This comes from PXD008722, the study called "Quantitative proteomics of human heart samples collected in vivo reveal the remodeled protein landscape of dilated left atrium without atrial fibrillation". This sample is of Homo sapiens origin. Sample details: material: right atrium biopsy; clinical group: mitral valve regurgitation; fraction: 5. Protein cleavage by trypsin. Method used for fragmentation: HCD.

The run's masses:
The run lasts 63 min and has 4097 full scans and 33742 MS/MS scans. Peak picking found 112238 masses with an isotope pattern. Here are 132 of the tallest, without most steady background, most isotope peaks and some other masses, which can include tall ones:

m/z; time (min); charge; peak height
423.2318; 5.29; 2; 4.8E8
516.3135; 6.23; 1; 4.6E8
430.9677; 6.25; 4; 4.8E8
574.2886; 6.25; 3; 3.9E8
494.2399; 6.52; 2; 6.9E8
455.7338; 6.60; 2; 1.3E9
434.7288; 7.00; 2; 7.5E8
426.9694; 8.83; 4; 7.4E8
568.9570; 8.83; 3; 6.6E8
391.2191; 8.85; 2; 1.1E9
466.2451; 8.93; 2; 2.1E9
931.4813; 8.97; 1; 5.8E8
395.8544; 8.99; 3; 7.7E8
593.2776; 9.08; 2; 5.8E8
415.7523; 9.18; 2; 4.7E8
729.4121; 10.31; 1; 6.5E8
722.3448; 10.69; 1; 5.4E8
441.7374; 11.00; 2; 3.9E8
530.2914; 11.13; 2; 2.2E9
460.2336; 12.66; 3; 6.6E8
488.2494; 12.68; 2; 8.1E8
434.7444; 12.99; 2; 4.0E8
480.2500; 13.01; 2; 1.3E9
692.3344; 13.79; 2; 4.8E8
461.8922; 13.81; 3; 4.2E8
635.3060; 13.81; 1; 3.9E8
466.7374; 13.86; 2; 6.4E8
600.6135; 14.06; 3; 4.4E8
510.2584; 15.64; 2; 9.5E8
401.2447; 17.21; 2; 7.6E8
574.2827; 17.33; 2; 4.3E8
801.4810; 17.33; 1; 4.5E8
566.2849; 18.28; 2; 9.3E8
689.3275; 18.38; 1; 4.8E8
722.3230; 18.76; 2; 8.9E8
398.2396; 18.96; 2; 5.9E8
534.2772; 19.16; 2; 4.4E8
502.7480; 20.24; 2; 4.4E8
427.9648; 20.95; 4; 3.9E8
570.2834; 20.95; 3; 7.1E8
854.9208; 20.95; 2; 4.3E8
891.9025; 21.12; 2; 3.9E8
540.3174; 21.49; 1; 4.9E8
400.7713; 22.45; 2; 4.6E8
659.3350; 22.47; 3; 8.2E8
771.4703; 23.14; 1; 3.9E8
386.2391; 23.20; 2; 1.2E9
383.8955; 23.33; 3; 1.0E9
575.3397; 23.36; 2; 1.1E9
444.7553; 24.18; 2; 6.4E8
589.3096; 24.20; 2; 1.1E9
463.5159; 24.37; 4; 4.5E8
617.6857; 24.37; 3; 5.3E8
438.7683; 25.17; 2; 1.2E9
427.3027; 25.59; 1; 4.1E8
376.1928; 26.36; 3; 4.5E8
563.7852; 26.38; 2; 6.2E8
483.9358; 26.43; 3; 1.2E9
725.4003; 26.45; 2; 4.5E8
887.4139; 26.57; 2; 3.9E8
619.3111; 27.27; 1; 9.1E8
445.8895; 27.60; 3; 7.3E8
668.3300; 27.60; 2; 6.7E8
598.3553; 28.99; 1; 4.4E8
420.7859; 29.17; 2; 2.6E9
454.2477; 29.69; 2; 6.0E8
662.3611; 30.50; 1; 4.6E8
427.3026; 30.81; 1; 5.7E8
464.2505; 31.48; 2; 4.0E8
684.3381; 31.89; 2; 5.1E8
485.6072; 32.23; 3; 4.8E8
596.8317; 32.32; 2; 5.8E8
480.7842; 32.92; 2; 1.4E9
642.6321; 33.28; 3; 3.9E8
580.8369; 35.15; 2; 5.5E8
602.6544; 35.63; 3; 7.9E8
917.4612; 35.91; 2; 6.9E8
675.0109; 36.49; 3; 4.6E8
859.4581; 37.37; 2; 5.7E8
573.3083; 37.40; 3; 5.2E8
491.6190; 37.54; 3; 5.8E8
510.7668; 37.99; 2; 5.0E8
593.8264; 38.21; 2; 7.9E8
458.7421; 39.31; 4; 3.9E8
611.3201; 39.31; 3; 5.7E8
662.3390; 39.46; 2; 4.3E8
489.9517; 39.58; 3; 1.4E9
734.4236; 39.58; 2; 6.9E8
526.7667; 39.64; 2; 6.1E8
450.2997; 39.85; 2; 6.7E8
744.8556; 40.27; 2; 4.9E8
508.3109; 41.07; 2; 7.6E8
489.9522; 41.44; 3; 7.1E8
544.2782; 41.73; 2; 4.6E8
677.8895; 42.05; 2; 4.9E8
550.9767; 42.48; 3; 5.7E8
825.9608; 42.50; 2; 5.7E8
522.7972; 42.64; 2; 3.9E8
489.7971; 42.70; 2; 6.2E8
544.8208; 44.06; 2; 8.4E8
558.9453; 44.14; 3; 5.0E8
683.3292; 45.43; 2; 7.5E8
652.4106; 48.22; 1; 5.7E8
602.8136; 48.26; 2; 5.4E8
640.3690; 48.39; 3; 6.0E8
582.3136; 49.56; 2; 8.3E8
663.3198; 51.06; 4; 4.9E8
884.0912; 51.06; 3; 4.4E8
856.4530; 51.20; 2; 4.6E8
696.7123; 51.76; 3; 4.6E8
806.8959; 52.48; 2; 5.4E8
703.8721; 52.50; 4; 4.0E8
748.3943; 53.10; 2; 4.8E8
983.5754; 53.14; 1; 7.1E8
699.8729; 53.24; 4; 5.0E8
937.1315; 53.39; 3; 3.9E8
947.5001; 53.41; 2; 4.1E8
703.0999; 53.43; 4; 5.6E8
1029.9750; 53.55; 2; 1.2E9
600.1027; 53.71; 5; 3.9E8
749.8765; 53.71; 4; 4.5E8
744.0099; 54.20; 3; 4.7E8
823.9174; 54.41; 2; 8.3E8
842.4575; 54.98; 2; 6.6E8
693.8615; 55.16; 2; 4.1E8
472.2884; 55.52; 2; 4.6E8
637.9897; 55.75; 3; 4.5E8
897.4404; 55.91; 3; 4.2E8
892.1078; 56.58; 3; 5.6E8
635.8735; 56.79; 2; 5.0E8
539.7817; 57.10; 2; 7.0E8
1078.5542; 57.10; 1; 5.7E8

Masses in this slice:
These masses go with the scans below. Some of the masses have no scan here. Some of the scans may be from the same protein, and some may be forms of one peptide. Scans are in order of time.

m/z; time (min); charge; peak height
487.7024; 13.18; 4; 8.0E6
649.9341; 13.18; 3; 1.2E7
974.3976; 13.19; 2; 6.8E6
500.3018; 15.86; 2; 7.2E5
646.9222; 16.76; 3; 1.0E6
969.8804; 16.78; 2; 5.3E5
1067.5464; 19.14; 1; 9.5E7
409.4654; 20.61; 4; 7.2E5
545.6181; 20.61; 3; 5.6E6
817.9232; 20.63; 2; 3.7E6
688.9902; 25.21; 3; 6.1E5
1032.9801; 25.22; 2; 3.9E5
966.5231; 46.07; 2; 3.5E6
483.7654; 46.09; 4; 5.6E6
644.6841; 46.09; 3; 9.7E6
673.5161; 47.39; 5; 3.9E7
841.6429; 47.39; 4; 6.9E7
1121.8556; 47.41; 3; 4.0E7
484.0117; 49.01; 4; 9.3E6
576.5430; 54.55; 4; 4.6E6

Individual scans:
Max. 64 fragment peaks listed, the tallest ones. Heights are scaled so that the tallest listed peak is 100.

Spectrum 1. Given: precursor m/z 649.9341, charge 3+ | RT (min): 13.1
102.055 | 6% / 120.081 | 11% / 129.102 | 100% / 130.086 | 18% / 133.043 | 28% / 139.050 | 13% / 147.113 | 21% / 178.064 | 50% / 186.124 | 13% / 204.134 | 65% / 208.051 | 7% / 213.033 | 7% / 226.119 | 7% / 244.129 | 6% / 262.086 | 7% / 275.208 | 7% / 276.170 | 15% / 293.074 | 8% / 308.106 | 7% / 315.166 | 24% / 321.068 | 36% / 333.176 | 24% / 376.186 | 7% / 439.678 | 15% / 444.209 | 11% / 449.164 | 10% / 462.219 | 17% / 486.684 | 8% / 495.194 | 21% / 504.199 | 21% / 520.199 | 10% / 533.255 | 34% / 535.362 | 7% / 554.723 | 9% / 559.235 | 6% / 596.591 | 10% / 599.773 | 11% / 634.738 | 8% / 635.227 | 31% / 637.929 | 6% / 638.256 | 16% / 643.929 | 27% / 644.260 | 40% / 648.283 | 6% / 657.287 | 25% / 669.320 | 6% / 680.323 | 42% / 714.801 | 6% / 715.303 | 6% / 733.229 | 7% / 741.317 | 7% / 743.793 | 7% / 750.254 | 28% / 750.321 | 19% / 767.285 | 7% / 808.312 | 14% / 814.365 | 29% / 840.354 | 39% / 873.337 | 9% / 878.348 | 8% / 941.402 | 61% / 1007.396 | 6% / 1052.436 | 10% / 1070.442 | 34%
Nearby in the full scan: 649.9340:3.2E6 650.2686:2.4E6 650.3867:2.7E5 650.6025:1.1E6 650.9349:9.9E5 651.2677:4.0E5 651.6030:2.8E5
Shortlist:
#1 C[Carbamidomethyl]C[Carbamidomethyl]KADDKETC[Carbamidomethyl]FAEEGK | 0.99
From: Albumin (ALB, P02768)
Matched peaks:
- 147.113: y1+
- 204.134: y2+
- 333.176: y3+
- 462.219: y4+
- 533.255: y5+
- 680.323: y6+
- 840.354: y7+
- 941.402: y8+
- 1070.442: y9+
- 599.773: y10++
- 657.287: y11++
- 714.801: y12++
- 750.321: y13++
- 814.365: y14++
- 596.591: y15+++
- 321.068: b2+
- 449.164: b3+
- 520.199: b4+
- 635.227: b5+
- 750.254: b6+
- 878.348: b7+
- 439.678: b7++
- 1007.396: b8+
- 504.199: b8++
- 554.723: b9++
- 634.738: b10++
- 743.793: b12++
- 808.312: b13++
- 129.102: y1-H2O+
- 130.086: y1-NH3+
- 186.124: y2-H2O+
- 315.166: y3-H2O+
- 444.209: y4-H2O+
- 1052.436: y9-H2O+
- 648.283: y11-H2O++
- 741.317: y13-H2O++
- 733.229: b6-NH3+
- 495.194: b8-H2O++
- 133.043: a1+
- 293.074: a2+
- 643.929: precursor-H2O+++
- 644.260: precursor-NH3+++
- 244.129: int DK
- 262.086: int TC[Carbamidomethyl]
- 308.106: int C[Carbamidomethyl]F
- 102.055: immonium E
- 120.081: immonium F
- 715.303: y12++ iso1

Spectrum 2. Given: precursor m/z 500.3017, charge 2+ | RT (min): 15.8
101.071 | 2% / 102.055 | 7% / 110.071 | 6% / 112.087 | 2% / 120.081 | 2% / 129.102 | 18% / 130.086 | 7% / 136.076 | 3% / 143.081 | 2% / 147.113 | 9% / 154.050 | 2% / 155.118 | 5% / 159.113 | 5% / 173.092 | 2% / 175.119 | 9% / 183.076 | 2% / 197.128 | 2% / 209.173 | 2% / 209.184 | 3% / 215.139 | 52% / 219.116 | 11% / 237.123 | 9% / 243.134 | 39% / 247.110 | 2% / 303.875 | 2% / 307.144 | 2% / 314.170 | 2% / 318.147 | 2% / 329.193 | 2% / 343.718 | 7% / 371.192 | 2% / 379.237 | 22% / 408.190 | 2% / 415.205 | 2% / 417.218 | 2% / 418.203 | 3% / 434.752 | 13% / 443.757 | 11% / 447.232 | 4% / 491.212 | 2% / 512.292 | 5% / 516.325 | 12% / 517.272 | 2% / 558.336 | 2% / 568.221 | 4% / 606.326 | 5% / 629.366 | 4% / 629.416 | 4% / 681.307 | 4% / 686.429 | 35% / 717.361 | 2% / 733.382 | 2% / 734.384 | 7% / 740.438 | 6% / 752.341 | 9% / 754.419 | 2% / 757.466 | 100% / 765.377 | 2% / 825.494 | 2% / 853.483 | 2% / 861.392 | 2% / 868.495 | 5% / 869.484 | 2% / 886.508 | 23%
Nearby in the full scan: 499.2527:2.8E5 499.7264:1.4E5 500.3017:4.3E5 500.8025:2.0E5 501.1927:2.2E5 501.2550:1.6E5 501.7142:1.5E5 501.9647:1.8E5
Shortlist:
#1 LEAGLNRVK | 0.99
From: Guanine nucleotide-binding protein G(I)/G(S)/G(O) subunit gamma-5 (GNG5, P63218)
Matched peaks:
- 147.113: y1+
- 516.325: y4+
- 686.429: y6+
- 343.718: y6++
- 757.466: y7+
- 379.237: y7++
- 886.508: y8+
- 443.757: y8++
- 243.134: b2+
- 314.170: b3+
- 371.192: b4+
- 754.419: b7+
- 853.483: b8+
- 129.102: y1-H2O+
- 130.086: y1-NH3+
- 740.438: y7-NH3+
- 868.495: y8-H2O+
- 869.484: y8-NH3+
- 434.752: y8-H2O++
- 215.139: a2+
- 825.494: a8+
- 102.055: immonium E
- 112.087: immonium R-NH3
Likely co-fragmented peptide: M[Oxidation]VALC[Carbamidomethyl]TC[Carbamidomethyl]K (2+, m/z 499.73): b2+ 247.110, y2+ 307.144, b3+ 318.147, y3+ 408.190, y4+ 568.221, y5+ 681.307, y6+ 752.341

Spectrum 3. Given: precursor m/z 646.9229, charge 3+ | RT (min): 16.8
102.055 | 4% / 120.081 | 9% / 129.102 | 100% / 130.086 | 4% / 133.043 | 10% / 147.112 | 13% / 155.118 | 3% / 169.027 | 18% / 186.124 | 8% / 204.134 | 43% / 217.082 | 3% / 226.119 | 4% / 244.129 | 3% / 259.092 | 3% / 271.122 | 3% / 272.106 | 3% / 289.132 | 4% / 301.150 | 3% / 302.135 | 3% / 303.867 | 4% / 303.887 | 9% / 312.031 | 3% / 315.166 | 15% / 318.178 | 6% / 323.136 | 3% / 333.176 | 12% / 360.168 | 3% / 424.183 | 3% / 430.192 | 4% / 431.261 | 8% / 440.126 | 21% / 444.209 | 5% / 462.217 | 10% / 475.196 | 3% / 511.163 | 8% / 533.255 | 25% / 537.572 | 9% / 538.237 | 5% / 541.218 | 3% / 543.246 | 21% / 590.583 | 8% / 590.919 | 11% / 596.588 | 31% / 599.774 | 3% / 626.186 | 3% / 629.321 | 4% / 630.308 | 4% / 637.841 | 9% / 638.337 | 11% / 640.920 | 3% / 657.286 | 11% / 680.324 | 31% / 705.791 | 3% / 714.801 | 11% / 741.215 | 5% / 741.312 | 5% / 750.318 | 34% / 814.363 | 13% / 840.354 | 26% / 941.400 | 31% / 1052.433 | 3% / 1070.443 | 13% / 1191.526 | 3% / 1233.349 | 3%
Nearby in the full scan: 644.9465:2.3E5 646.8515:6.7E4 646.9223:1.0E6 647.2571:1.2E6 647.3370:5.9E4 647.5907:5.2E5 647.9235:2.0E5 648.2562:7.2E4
Relative to scan 1, this peptide measures about 9.03 Da lighter. Recurring here: that scan's y8+, y9+, y10++, y11++, y12++, y13++, y14++ and y15+++. Shifted by that mass: scan 1's b2+ to 312.031, b3+ to 440.126, b4+ to 511.163, b5+ to 626.186, b6+ to 741.215.
Shortlist:
#1 C[Trioxidation]C[Carbamidomethyl]KADDKETC[Carbamidomethyl]FAEEGK | 0.90
From: Albumin (ALB, P02768)
Matched peaks:
- 147.112: y1+
- 204.134: y2+
- 333.176: y3+
- 462.217: y4+
- 533.255: y5+
- 680.324: y6+
- 840.354: y7+
- 941.400: y8+
- 1070.443: y9+
- 599.774: y10++
- 657.286: y11++
- 714.801: y12++
- 750.318: y13++
- 814.363: y14++
- 543.246: y14+++
- 596.588: y15+++
- 312.031: b2+
- 440.126: b3+
- 511.163: b4+
- 626.186: b5+
- 741.215: b6+
- 129.102: y1-H2O+
- 130.086: y1-NH3+
- 186.124: y2-H2O+
- 315.166: y3-H2O+
- 444.209: y4-H2O+
- 1052.433: y9-H2O+
- 705.791: y12-H2O++
- 741.312: y13-H2O++
- 640.920: precursor-H2O+++
- 244.129: int DK
- 259.092: int EE
- 289.132: int C[Carbamidomethyl]K
- 360.168: int C[Carbamidomethyl]KA
- 430.192: int KADD
- 475.196: int C[Carbamidomethyl]KAD
- 102.055: immonium E
- 120.081: immonium F
- 133.043: immonium C(cam)

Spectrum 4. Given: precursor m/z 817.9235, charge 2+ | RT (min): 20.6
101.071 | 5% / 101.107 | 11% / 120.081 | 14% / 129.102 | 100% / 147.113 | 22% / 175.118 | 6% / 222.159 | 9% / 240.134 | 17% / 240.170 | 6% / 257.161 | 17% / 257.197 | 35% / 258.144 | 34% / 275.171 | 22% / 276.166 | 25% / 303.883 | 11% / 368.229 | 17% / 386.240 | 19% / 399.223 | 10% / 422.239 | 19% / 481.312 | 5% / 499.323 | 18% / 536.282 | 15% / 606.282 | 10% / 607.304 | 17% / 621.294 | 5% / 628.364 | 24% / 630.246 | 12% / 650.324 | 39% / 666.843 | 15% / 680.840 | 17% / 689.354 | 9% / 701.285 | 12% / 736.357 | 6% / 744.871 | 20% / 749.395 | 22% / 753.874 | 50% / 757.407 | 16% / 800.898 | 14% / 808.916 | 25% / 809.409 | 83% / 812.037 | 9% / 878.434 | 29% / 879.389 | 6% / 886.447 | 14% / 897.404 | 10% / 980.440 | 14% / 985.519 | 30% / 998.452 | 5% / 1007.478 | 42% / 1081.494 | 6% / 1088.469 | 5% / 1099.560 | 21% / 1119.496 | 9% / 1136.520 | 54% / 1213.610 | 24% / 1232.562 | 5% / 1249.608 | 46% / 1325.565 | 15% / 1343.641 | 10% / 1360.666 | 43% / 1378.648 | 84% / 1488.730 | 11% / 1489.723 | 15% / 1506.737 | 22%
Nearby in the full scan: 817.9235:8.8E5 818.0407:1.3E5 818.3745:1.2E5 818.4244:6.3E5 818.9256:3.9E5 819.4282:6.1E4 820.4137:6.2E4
Shortlist:
#1 KKELEEEVNNFQK | 0.99
From: Septin-11 (SEPTIN11, Q9NVA2)
Matched peaks:
- 147.113: y1+
- 275.171: y2+
- 422.239: y3+
- 536.282: y4+
- 650.324: y5+
- 749.395: y6+
- 878.434: y7+
- 1007.478: y8+
- 1136.520: y9+
- 1249.608: y10+
- 1378.648: y11+
- 1506.737: y12+
- 753.874: y12++
- 257.197: b2+
- 386.240: b3+
- 499.323: b4+
- 628.364: b5+
- 757.407: b6+
- 886.447: b7+
- 985.519: b8+
- 1099.560: b9+
- 1213.610: b10+
- 607.304: b10++
- 1360.666: b11+
- 680.840: b11++
- 1488.730: b12+
- 744.871: b12++
- 129.102: y1-H2O+
- 257.161: y2-H2O+
- 258.144: y2-NH3+
- 1119.496: y9-NH3+
- 1489.723: y12-NH3+
- 240.170: b2-NH3+
- 368.229: b3-H2O+
- 481.312: b4-H2O+
- 1343.641: b11-NH3+
- 736.357: b12-NH3++
- 101.107: a1+
- 808.916: precursor-H2O++
- 809.409: precursor-NH3++
- 101.071: immonium Q
- 120.081: immonium F

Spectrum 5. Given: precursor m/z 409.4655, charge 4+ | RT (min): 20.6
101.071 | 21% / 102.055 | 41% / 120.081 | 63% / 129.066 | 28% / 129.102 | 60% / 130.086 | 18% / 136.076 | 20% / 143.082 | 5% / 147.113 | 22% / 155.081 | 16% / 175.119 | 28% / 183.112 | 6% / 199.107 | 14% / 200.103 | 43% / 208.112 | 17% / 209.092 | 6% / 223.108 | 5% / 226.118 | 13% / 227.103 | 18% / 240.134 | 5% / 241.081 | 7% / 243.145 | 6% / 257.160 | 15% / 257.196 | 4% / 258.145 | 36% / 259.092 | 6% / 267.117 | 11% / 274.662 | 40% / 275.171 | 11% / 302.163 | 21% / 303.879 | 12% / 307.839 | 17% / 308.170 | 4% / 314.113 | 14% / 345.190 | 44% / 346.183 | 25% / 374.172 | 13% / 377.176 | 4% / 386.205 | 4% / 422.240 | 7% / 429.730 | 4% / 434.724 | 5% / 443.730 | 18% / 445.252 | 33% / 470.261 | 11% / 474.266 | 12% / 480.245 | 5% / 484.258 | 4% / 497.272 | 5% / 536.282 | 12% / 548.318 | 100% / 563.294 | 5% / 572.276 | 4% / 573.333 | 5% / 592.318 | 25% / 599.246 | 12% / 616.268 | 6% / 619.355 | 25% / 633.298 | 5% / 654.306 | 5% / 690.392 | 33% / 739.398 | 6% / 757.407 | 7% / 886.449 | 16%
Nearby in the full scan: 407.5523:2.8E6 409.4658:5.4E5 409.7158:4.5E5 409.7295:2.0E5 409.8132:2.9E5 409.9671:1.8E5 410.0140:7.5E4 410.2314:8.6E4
Same neutral mass as scan 4, at another charge and at about the same time. Shared peaks include that scan's b2+, b6+, b7+, y1+, y2+, y3+ and y4+.
Shortlist:
#1 KKELEEEVNNFQK | 0.99
From: Septin-11 (SEPTIN11, Q9NVA2)
Matched peaks:
- 147.113: y1+
- 275.171: y2+
- 422.240: y3+
- 536.282: y4+
- 257.196: b2+
- 129.102: b2++
- 757.407: b6+
- 886.449: b7+
- 443.730: b7++
- 130.086: y1-NH3+
- 257.160: y2-H2O+
- 258.145: y2-NH3+
- 633.298: y5-NH3+
- 739.398: b6-H2O+
- 434.724: b7-H2O++
- 484.258: b8-H2O++
- 101.071: immonium Q
- 102.055: immonium E
- 120.081: immonium F

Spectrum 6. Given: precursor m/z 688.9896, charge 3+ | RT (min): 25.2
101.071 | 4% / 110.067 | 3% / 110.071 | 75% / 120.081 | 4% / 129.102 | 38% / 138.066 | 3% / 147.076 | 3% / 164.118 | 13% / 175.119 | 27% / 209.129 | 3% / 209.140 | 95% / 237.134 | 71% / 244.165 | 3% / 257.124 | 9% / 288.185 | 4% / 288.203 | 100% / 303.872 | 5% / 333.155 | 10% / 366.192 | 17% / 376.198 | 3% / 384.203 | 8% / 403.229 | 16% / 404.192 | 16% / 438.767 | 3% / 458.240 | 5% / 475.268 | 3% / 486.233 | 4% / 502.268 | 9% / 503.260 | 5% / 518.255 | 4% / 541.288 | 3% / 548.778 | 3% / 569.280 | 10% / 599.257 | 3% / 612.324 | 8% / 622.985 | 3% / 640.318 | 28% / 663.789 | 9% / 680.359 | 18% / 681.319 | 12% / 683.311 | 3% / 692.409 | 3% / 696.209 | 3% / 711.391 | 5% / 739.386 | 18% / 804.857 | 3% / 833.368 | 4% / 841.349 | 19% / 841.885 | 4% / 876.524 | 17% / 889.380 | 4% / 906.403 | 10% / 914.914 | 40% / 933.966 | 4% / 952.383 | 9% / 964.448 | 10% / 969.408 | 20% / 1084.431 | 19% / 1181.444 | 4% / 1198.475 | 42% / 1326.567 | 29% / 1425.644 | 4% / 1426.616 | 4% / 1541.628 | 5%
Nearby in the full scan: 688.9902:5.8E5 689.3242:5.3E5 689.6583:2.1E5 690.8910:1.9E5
Shortlist:
#1 HVFGQAVKNDQC[Carbamidomethyl]YDDIR | 0.99
From: Coronin-1C (CORO1C, Q9ULV4)
Matched peaks:
- 175.119: y1+
- 288.203: y2+
- 403.229: y3+
- 518.255: y4+
- 681.319: y5+
- 841.349: y6+
- 969.408: y7+
- 1084.431: y8+
- 1198.475: y9+
- 1326.567: y10+
- 663.789: y10++
- 1425.644: y11+
- 914.914: y15++
- 964.448: y16++
- 237.134: b2+
- 384.203: b3+
- 569.280: b5+
- 640.318: b6+
- 739.386: b7+
- 548.778: b10++
- 889.380: b15++
- 952.383: y7-NH3+
- 1181.444: y9-NH3+
- 906.403: y15-NH3++
- 110.067: b2-H2O++
- 366.192: b3-H2O+
- 209.140: a2+
- 541.288: a5+
- 612.324: a6+
- 711.391: a7+
- 683.311: precursor-NH3+++
- 257.124: int GQA
- 333.155: int FGQ
- 404.192: int FGQA
- 486.233: int KNDQ
- 101.071: immonium Q
- 110.071: immonium H
- 120.081: immonium F

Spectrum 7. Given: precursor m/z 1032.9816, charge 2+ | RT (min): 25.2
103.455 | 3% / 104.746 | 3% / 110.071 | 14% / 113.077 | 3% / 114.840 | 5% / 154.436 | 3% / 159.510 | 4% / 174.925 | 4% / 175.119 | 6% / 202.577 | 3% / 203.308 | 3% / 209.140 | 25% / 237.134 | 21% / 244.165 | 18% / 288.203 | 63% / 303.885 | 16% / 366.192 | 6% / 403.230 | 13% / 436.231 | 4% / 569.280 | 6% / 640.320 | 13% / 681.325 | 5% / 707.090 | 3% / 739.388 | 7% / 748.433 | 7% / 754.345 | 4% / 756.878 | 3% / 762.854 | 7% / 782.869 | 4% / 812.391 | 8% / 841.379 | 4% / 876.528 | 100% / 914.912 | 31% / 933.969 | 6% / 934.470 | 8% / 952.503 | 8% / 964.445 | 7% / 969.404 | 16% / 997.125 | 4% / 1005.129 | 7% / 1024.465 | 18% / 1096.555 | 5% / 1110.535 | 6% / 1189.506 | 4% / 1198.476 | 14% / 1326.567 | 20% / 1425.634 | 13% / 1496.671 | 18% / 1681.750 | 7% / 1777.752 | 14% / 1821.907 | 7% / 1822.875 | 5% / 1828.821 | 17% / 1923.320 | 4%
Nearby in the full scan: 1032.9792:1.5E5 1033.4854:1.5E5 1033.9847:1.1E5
Same neutral mass as scan 6, in a different charge state and at about the same time. Shared peaks include that scan's y3+, y5+, y7+, y9+, y10+, y11+, y15++ and y16++.
Shortlist:
#1 HVFGQAVKNDQC[Carbamidomethyl]YDDIR | 0.99
From: Coronin-1C (CORO1C, Q9ULV4)
Matched peaks:
- 175.119: y1+
- 288.203: y2+
- 403.230: y3+
- 681.325: y5+
- 969.404: y7+
- 1198.476: y9+
- 1326.567: y10+
- 1425.634: y11+
- 1496.671: y12+
- 1681.750: y14+
- 841.379: y14++
- 1828.821: y15+
- 914.912: y15++
- 964.445: y16++
- 237.134: b2+
- 569.280: b5+
- 640.320: b6+
- 739.388: b7+
- 1096.555: b10+
- 1777.752: b15+
- 366.192: b3-H2O+
- 209.140: a2+
- 1024.465: precursor-NH3++
- 110.071: immonium H

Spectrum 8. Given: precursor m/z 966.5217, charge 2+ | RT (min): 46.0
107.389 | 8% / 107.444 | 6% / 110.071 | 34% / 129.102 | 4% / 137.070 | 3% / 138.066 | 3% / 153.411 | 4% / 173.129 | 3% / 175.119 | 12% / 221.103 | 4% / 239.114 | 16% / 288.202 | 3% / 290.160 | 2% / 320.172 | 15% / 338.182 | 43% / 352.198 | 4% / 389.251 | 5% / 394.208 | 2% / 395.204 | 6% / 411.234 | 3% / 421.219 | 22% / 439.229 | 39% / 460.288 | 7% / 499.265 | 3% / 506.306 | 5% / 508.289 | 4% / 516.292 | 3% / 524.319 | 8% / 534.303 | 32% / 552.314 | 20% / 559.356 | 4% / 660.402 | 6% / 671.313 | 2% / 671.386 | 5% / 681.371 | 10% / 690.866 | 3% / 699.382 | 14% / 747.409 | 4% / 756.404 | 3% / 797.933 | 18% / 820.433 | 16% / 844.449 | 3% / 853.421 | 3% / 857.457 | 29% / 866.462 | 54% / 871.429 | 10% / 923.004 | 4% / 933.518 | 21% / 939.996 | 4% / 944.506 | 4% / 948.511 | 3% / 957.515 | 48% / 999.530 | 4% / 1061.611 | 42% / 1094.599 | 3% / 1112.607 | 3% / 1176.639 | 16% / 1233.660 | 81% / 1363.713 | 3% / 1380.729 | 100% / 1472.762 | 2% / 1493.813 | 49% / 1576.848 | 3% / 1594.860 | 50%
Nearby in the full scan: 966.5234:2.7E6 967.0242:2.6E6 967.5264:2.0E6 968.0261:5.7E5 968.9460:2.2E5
Shortlist:
#1 SLHTLFGDKLC[Carbamidomethyl]TVATLR | 0.99
From: Albumin (ALB, P02768)
Matched peaks:
- 175.119: y1+
- 288.202: y2+
- 389.251: y3+
- 460.288: y4+
- 559.356: y5+
- 660.402: y6+
- 820.433: y7+
- 933.518: y8+
- 1061.611: y9+
- 1176.639: y10+
- 1233.660: y11+
- 1380.729: y12+
- 690.866: y12++
- 1493.813: y13+
- 747.409: y13++
- 1594.860: y14+
- 797.933: y14++
- 866.462: y15++
- 923.004: y16++
- 338.182: b3+
- 439.229: b4+
- 552.314: b5+
- 699.382: b6+
- 756.404: b7+
- 871.429: b8+
- 999.530: b9+
- 1112.607: b10+
- 1472.762: b13+
- 1363.713: y12-NH3+
- 1576.848: y14-H2O+
- 857.457: y15-H2O++
- 320.172: b3-H2O+
- 421.219: b4-H2O+
- 534.303: b5-H2O+
- 681.371: b6-H2O+
- 853.421: b8-H2O+
- 1094.599: b10-H2O+
- 173.129: a2+
- 411.234: a4+
- 524.319: a5+
- 671.386: a6+
- 957.515: precursor-H2O++
- 221.103: int HT-H2O
- 239.114: int HT
- 352.198: int LHT
- 499.265: int HTLF
- 110.071: immonium H

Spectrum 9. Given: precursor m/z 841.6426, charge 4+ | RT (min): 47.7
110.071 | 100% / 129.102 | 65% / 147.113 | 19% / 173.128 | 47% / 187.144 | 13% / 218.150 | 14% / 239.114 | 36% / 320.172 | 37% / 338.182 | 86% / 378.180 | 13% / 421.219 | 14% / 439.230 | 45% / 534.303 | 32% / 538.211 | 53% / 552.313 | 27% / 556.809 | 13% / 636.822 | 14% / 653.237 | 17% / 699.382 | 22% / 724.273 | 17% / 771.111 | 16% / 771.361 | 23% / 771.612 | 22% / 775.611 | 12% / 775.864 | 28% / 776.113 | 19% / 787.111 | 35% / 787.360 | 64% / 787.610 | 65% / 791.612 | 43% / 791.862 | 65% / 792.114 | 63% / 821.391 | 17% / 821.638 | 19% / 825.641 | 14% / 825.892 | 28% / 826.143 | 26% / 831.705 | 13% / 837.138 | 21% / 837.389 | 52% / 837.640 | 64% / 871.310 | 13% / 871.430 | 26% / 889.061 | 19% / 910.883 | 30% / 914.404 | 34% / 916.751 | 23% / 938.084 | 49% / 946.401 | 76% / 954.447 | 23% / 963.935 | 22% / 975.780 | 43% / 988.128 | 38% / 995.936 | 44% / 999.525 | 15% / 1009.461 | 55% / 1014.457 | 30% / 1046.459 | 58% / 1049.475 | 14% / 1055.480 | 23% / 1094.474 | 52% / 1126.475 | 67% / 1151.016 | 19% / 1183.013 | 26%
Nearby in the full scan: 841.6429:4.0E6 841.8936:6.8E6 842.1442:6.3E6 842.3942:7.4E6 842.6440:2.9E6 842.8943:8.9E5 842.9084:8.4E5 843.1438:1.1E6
Relative to scan 8, the neutral mass is about 1431.51 Da heavier. Shared peaks include that scan's b3+, b4+, b5+, b6+, b8+ and b9+.
Shortlist:
#1 SLHTLFGDKLC[Carbamidomethyl]TVATLRETYGEM[Oxidation]ADC[Carbamidomethyl]C[Carbamidomethyl]AK | 0.99
From: Albumin (ALB, P02768)
Matched peaks:
- 147.113: y1+
- 218.150: y2+
- 378.180: y3+
- 538.211: y4+
- 653.237: y5+
- 724.273: y6+
- 871.310: y7+
- 910.883: y15++
- 946.401: y16++
- 995.936: y17++
- 1046.459: y18++
- 1126.475: y19++
- 1183.013: y20++
- 831.705: y21+++
- 889.061: y23+++
- 938.084: y24+++
- 975.780: y25+++
- 1009.461: y26+++
- 791.612: y27++++
- 338.182: b3+
- 439.230: b4+
- 552.313: b5+
- 699.382: b6+
- 871.430: b8+
- 999.525: b9+
- 556.809: b10++
- 636.822: b11++
- 1049.475: b27+++
- 129.102: y1-H2O+
- 914.404: y16-CH4SO++
- 963.935: y17-CH4SO++
- 1014.457: y18-CH4SO++
- 1094.474: y19-CH4SO++
- 1151.016: y20-CH4SO++
- 320.172: b3-H2O+
- 421.219: b4-H2O+
- 534.303: b5-H2O+
- 173.128: a2+
- 825.641: precursor-CH4SO++++
- 837.138: precursor-H2O++++
- 837.389: precursor-NH3++++
- 239.114: int HT
- 110.071: immonium H
- 791.862: y27++++ iso1
- 792.114: y27++++ iso2
- 825.892: precursor-CH4SO++++ iso1
- 826.143: precursor-CH4SO++++ iso2
- 837.640: precursor-NH3++++ iso1

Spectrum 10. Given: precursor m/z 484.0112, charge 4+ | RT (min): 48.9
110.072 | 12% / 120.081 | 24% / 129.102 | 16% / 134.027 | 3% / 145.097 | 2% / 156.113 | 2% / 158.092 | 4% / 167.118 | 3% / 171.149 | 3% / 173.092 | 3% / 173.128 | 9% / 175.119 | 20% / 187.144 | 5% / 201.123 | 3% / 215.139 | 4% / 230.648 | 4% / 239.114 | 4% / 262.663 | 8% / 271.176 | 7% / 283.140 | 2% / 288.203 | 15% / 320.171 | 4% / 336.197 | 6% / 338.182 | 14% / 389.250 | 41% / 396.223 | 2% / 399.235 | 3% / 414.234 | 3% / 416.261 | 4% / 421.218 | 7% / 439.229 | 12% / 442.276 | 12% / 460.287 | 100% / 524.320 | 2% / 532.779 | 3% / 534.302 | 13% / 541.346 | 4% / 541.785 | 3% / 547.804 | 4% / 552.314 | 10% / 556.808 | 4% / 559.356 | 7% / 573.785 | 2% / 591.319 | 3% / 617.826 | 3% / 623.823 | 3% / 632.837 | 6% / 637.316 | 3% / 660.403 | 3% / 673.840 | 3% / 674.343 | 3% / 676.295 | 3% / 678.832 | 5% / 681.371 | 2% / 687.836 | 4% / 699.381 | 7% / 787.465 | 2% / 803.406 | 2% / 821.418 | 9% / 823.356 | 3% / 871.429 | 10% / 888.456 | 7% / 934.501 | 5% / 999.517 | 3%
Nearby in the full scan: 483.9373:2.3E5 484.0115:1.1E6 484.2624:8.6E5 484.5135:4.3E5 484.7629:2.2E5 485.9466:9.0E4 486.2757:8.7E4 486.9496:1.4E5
Shortlist: no reliable match

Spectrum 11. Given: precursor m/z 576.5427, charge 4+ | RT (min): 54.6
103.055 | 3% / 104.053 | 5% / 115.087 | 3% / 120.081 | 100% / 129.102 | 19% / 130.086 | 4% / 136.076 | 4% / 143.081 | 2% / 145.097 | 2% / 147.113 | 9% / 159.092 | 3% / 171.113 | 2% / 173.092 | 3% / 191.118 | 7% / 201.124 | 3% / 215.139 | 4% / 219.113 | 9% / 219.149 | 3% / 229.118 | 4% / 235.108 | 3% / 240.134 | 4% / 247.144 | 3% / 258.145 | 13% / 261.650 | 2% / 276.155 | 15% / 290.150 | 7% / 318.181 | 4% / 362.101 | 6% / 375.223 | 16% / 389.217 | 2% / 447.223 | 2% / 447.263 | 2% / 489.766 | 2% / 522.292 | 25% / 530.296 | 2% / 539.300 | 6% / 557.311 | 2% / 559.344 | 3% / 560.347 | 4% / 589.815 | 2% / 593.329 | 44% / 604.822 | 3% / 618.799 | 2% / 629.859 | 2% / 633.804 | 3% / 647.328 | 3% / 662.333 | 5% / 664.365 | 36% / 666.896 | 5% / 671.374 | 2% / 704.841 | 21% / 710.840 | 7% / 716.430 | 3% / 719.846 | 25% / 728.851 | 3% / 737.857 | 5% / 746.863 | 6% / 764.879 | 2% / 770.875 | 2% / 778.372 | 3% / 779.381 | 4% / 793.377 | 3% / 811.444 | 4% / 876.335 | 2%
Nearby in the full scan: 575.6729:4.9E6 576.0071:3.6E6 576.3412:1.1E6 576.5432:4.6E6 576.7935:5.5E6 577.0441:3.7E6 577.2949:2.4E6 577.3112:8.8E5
Shortlist:
#1 ATKEQLK[Hex]AVMDDFAAFVEK | 0.60
#2 ATK[Hex]EQLKAVMDDFAAFVEK | 0.20
Same sequence; the site is what is uncertain.
From: Albumin (ALB, P02768)
Matched peaks, taking the likeliest candidate:
- 147.113: y1+
- 276.155: y2+
- 375.223: y3+
- 522.292: y4+
- 261.650: y4++
- 593.329: y5+
- 664.365: y6+
- 173.092: b2+
- 671.374: b6+
- 746.863: b12++
- 129.102: y1-H2O+
- 130.086: y1-NH3+
- 258.145: y2-H2O+
- 557.311: b9-H2O++
- 737.857: b12-H2O++
- 145.097: a2+
- 115.087: int AA-CO
- 143.081: int AA
- 171.113: int AV
- 191.118: int FA-CO
- 201.124: int VE-CO
- 219.113: int FA
- 219.149: int FV-CO
- 229.118: int VE
- 247.144: int FV
- 290.150: int FAA
- 318.181: int AFV
- 362.101: int MDD
- 389.217: int AAFV
- 447.223: int AFVE
- 104.053: immonium M
- 120.081: immonium F

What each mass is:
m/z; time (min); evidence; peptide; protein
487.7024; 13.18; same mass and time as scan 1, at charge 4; C[Carbamidomethyl]C[Carbamidomethyl]KADDKETC[Carbamidomethyl]FAEEGK; ALB
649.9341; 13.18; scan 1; C[Carbamidomethyl]C[Carbamidomethyl]KADDKETC[Carbamidomethyl]FAEEGK; ALB
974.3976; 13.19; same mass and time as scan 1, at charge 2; C[Carbamidomethyl]C[Carbamidomethyl]KADDKETC[Carbamidomethyl]FAEEGK; ALB
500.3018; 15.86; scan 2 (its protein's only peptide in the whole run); LEAGLNRVK; GNG5 (rests on one peptide)
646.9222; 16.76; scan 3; C[Trioxidation]C[Carbamidomethyl]KADDKETC[Carbamidomethyl]FAEEGK; ALB
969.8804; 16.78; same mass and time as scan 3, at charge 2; C[Trioxidation]C[Carbamidomethyl]KADDKETC[Carbamidomethyl]FAEEGK; ALB
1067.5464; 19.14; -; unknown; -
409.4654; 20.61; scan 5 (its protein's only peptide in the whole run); KKELEEEVNNFQK; SEPTIN11 (rests on one peptide)
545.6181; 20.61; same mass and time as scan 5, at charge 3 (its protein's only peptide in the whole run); KKELEEEVNNFQK; SEPTIN11 (rests on one peptide)
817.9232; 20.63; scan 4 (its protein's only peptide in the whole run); KKELEEEVNNFQK; SEPTIN11 (rests on one peptide)
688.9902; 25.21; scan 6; HVFGQAVKNDQC[Carbamidomethyl]YDDIR; CORO1C
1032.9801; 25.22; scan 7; HVFGQAVKNDQC[Carbamidomethyl]YDDIR; CORO1C
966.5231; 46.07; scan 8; SLHTLFGDKLC[Carbamidomethyl]TVATLR; ALB
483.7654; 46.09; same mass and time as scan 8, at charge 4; SLHTLFGDKLC[Carbamidomethyl]TVATLR; ALB
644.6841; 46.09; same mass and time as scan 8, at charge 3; SLHTLFGDKLC[Carbamidomethyl]TVATLR; ALB
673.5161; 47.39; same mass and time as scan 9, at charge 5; SLHTLFGDKLC[Carbamidomethyl]TVATLRETYGEM[Oxidation]ADC[Carbamidomethyl]C[Carbamidomethyl]AK; ALB
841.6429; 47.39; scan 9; SLHTLFGDKLC[Carbamidomethyl]TVATLRETYGEM[Oxidation]ADC[Carbamidomethyl]C[Carbamidomethyl]AK; ALB
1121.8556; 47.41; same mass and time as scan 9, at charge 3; SLHTLFGDKLC[Carbamidomethyl]TVATLRETYGEM[Oxidation]ADC[Carbamidomethyl]C[Carbamidomethyl]AK; ALB
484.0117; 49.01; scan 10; unknown; -
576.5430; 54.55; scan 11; ATKEQLK[Hex]AVMDDFAAFVEK (site uncertain); ALB

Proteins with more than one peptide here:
- Scans 1, 3, 8, 9 and 11: 4 peptides of Albumin (ALB, P02768). These scans cover residues 89-117 and 563-597 of its 609 residues.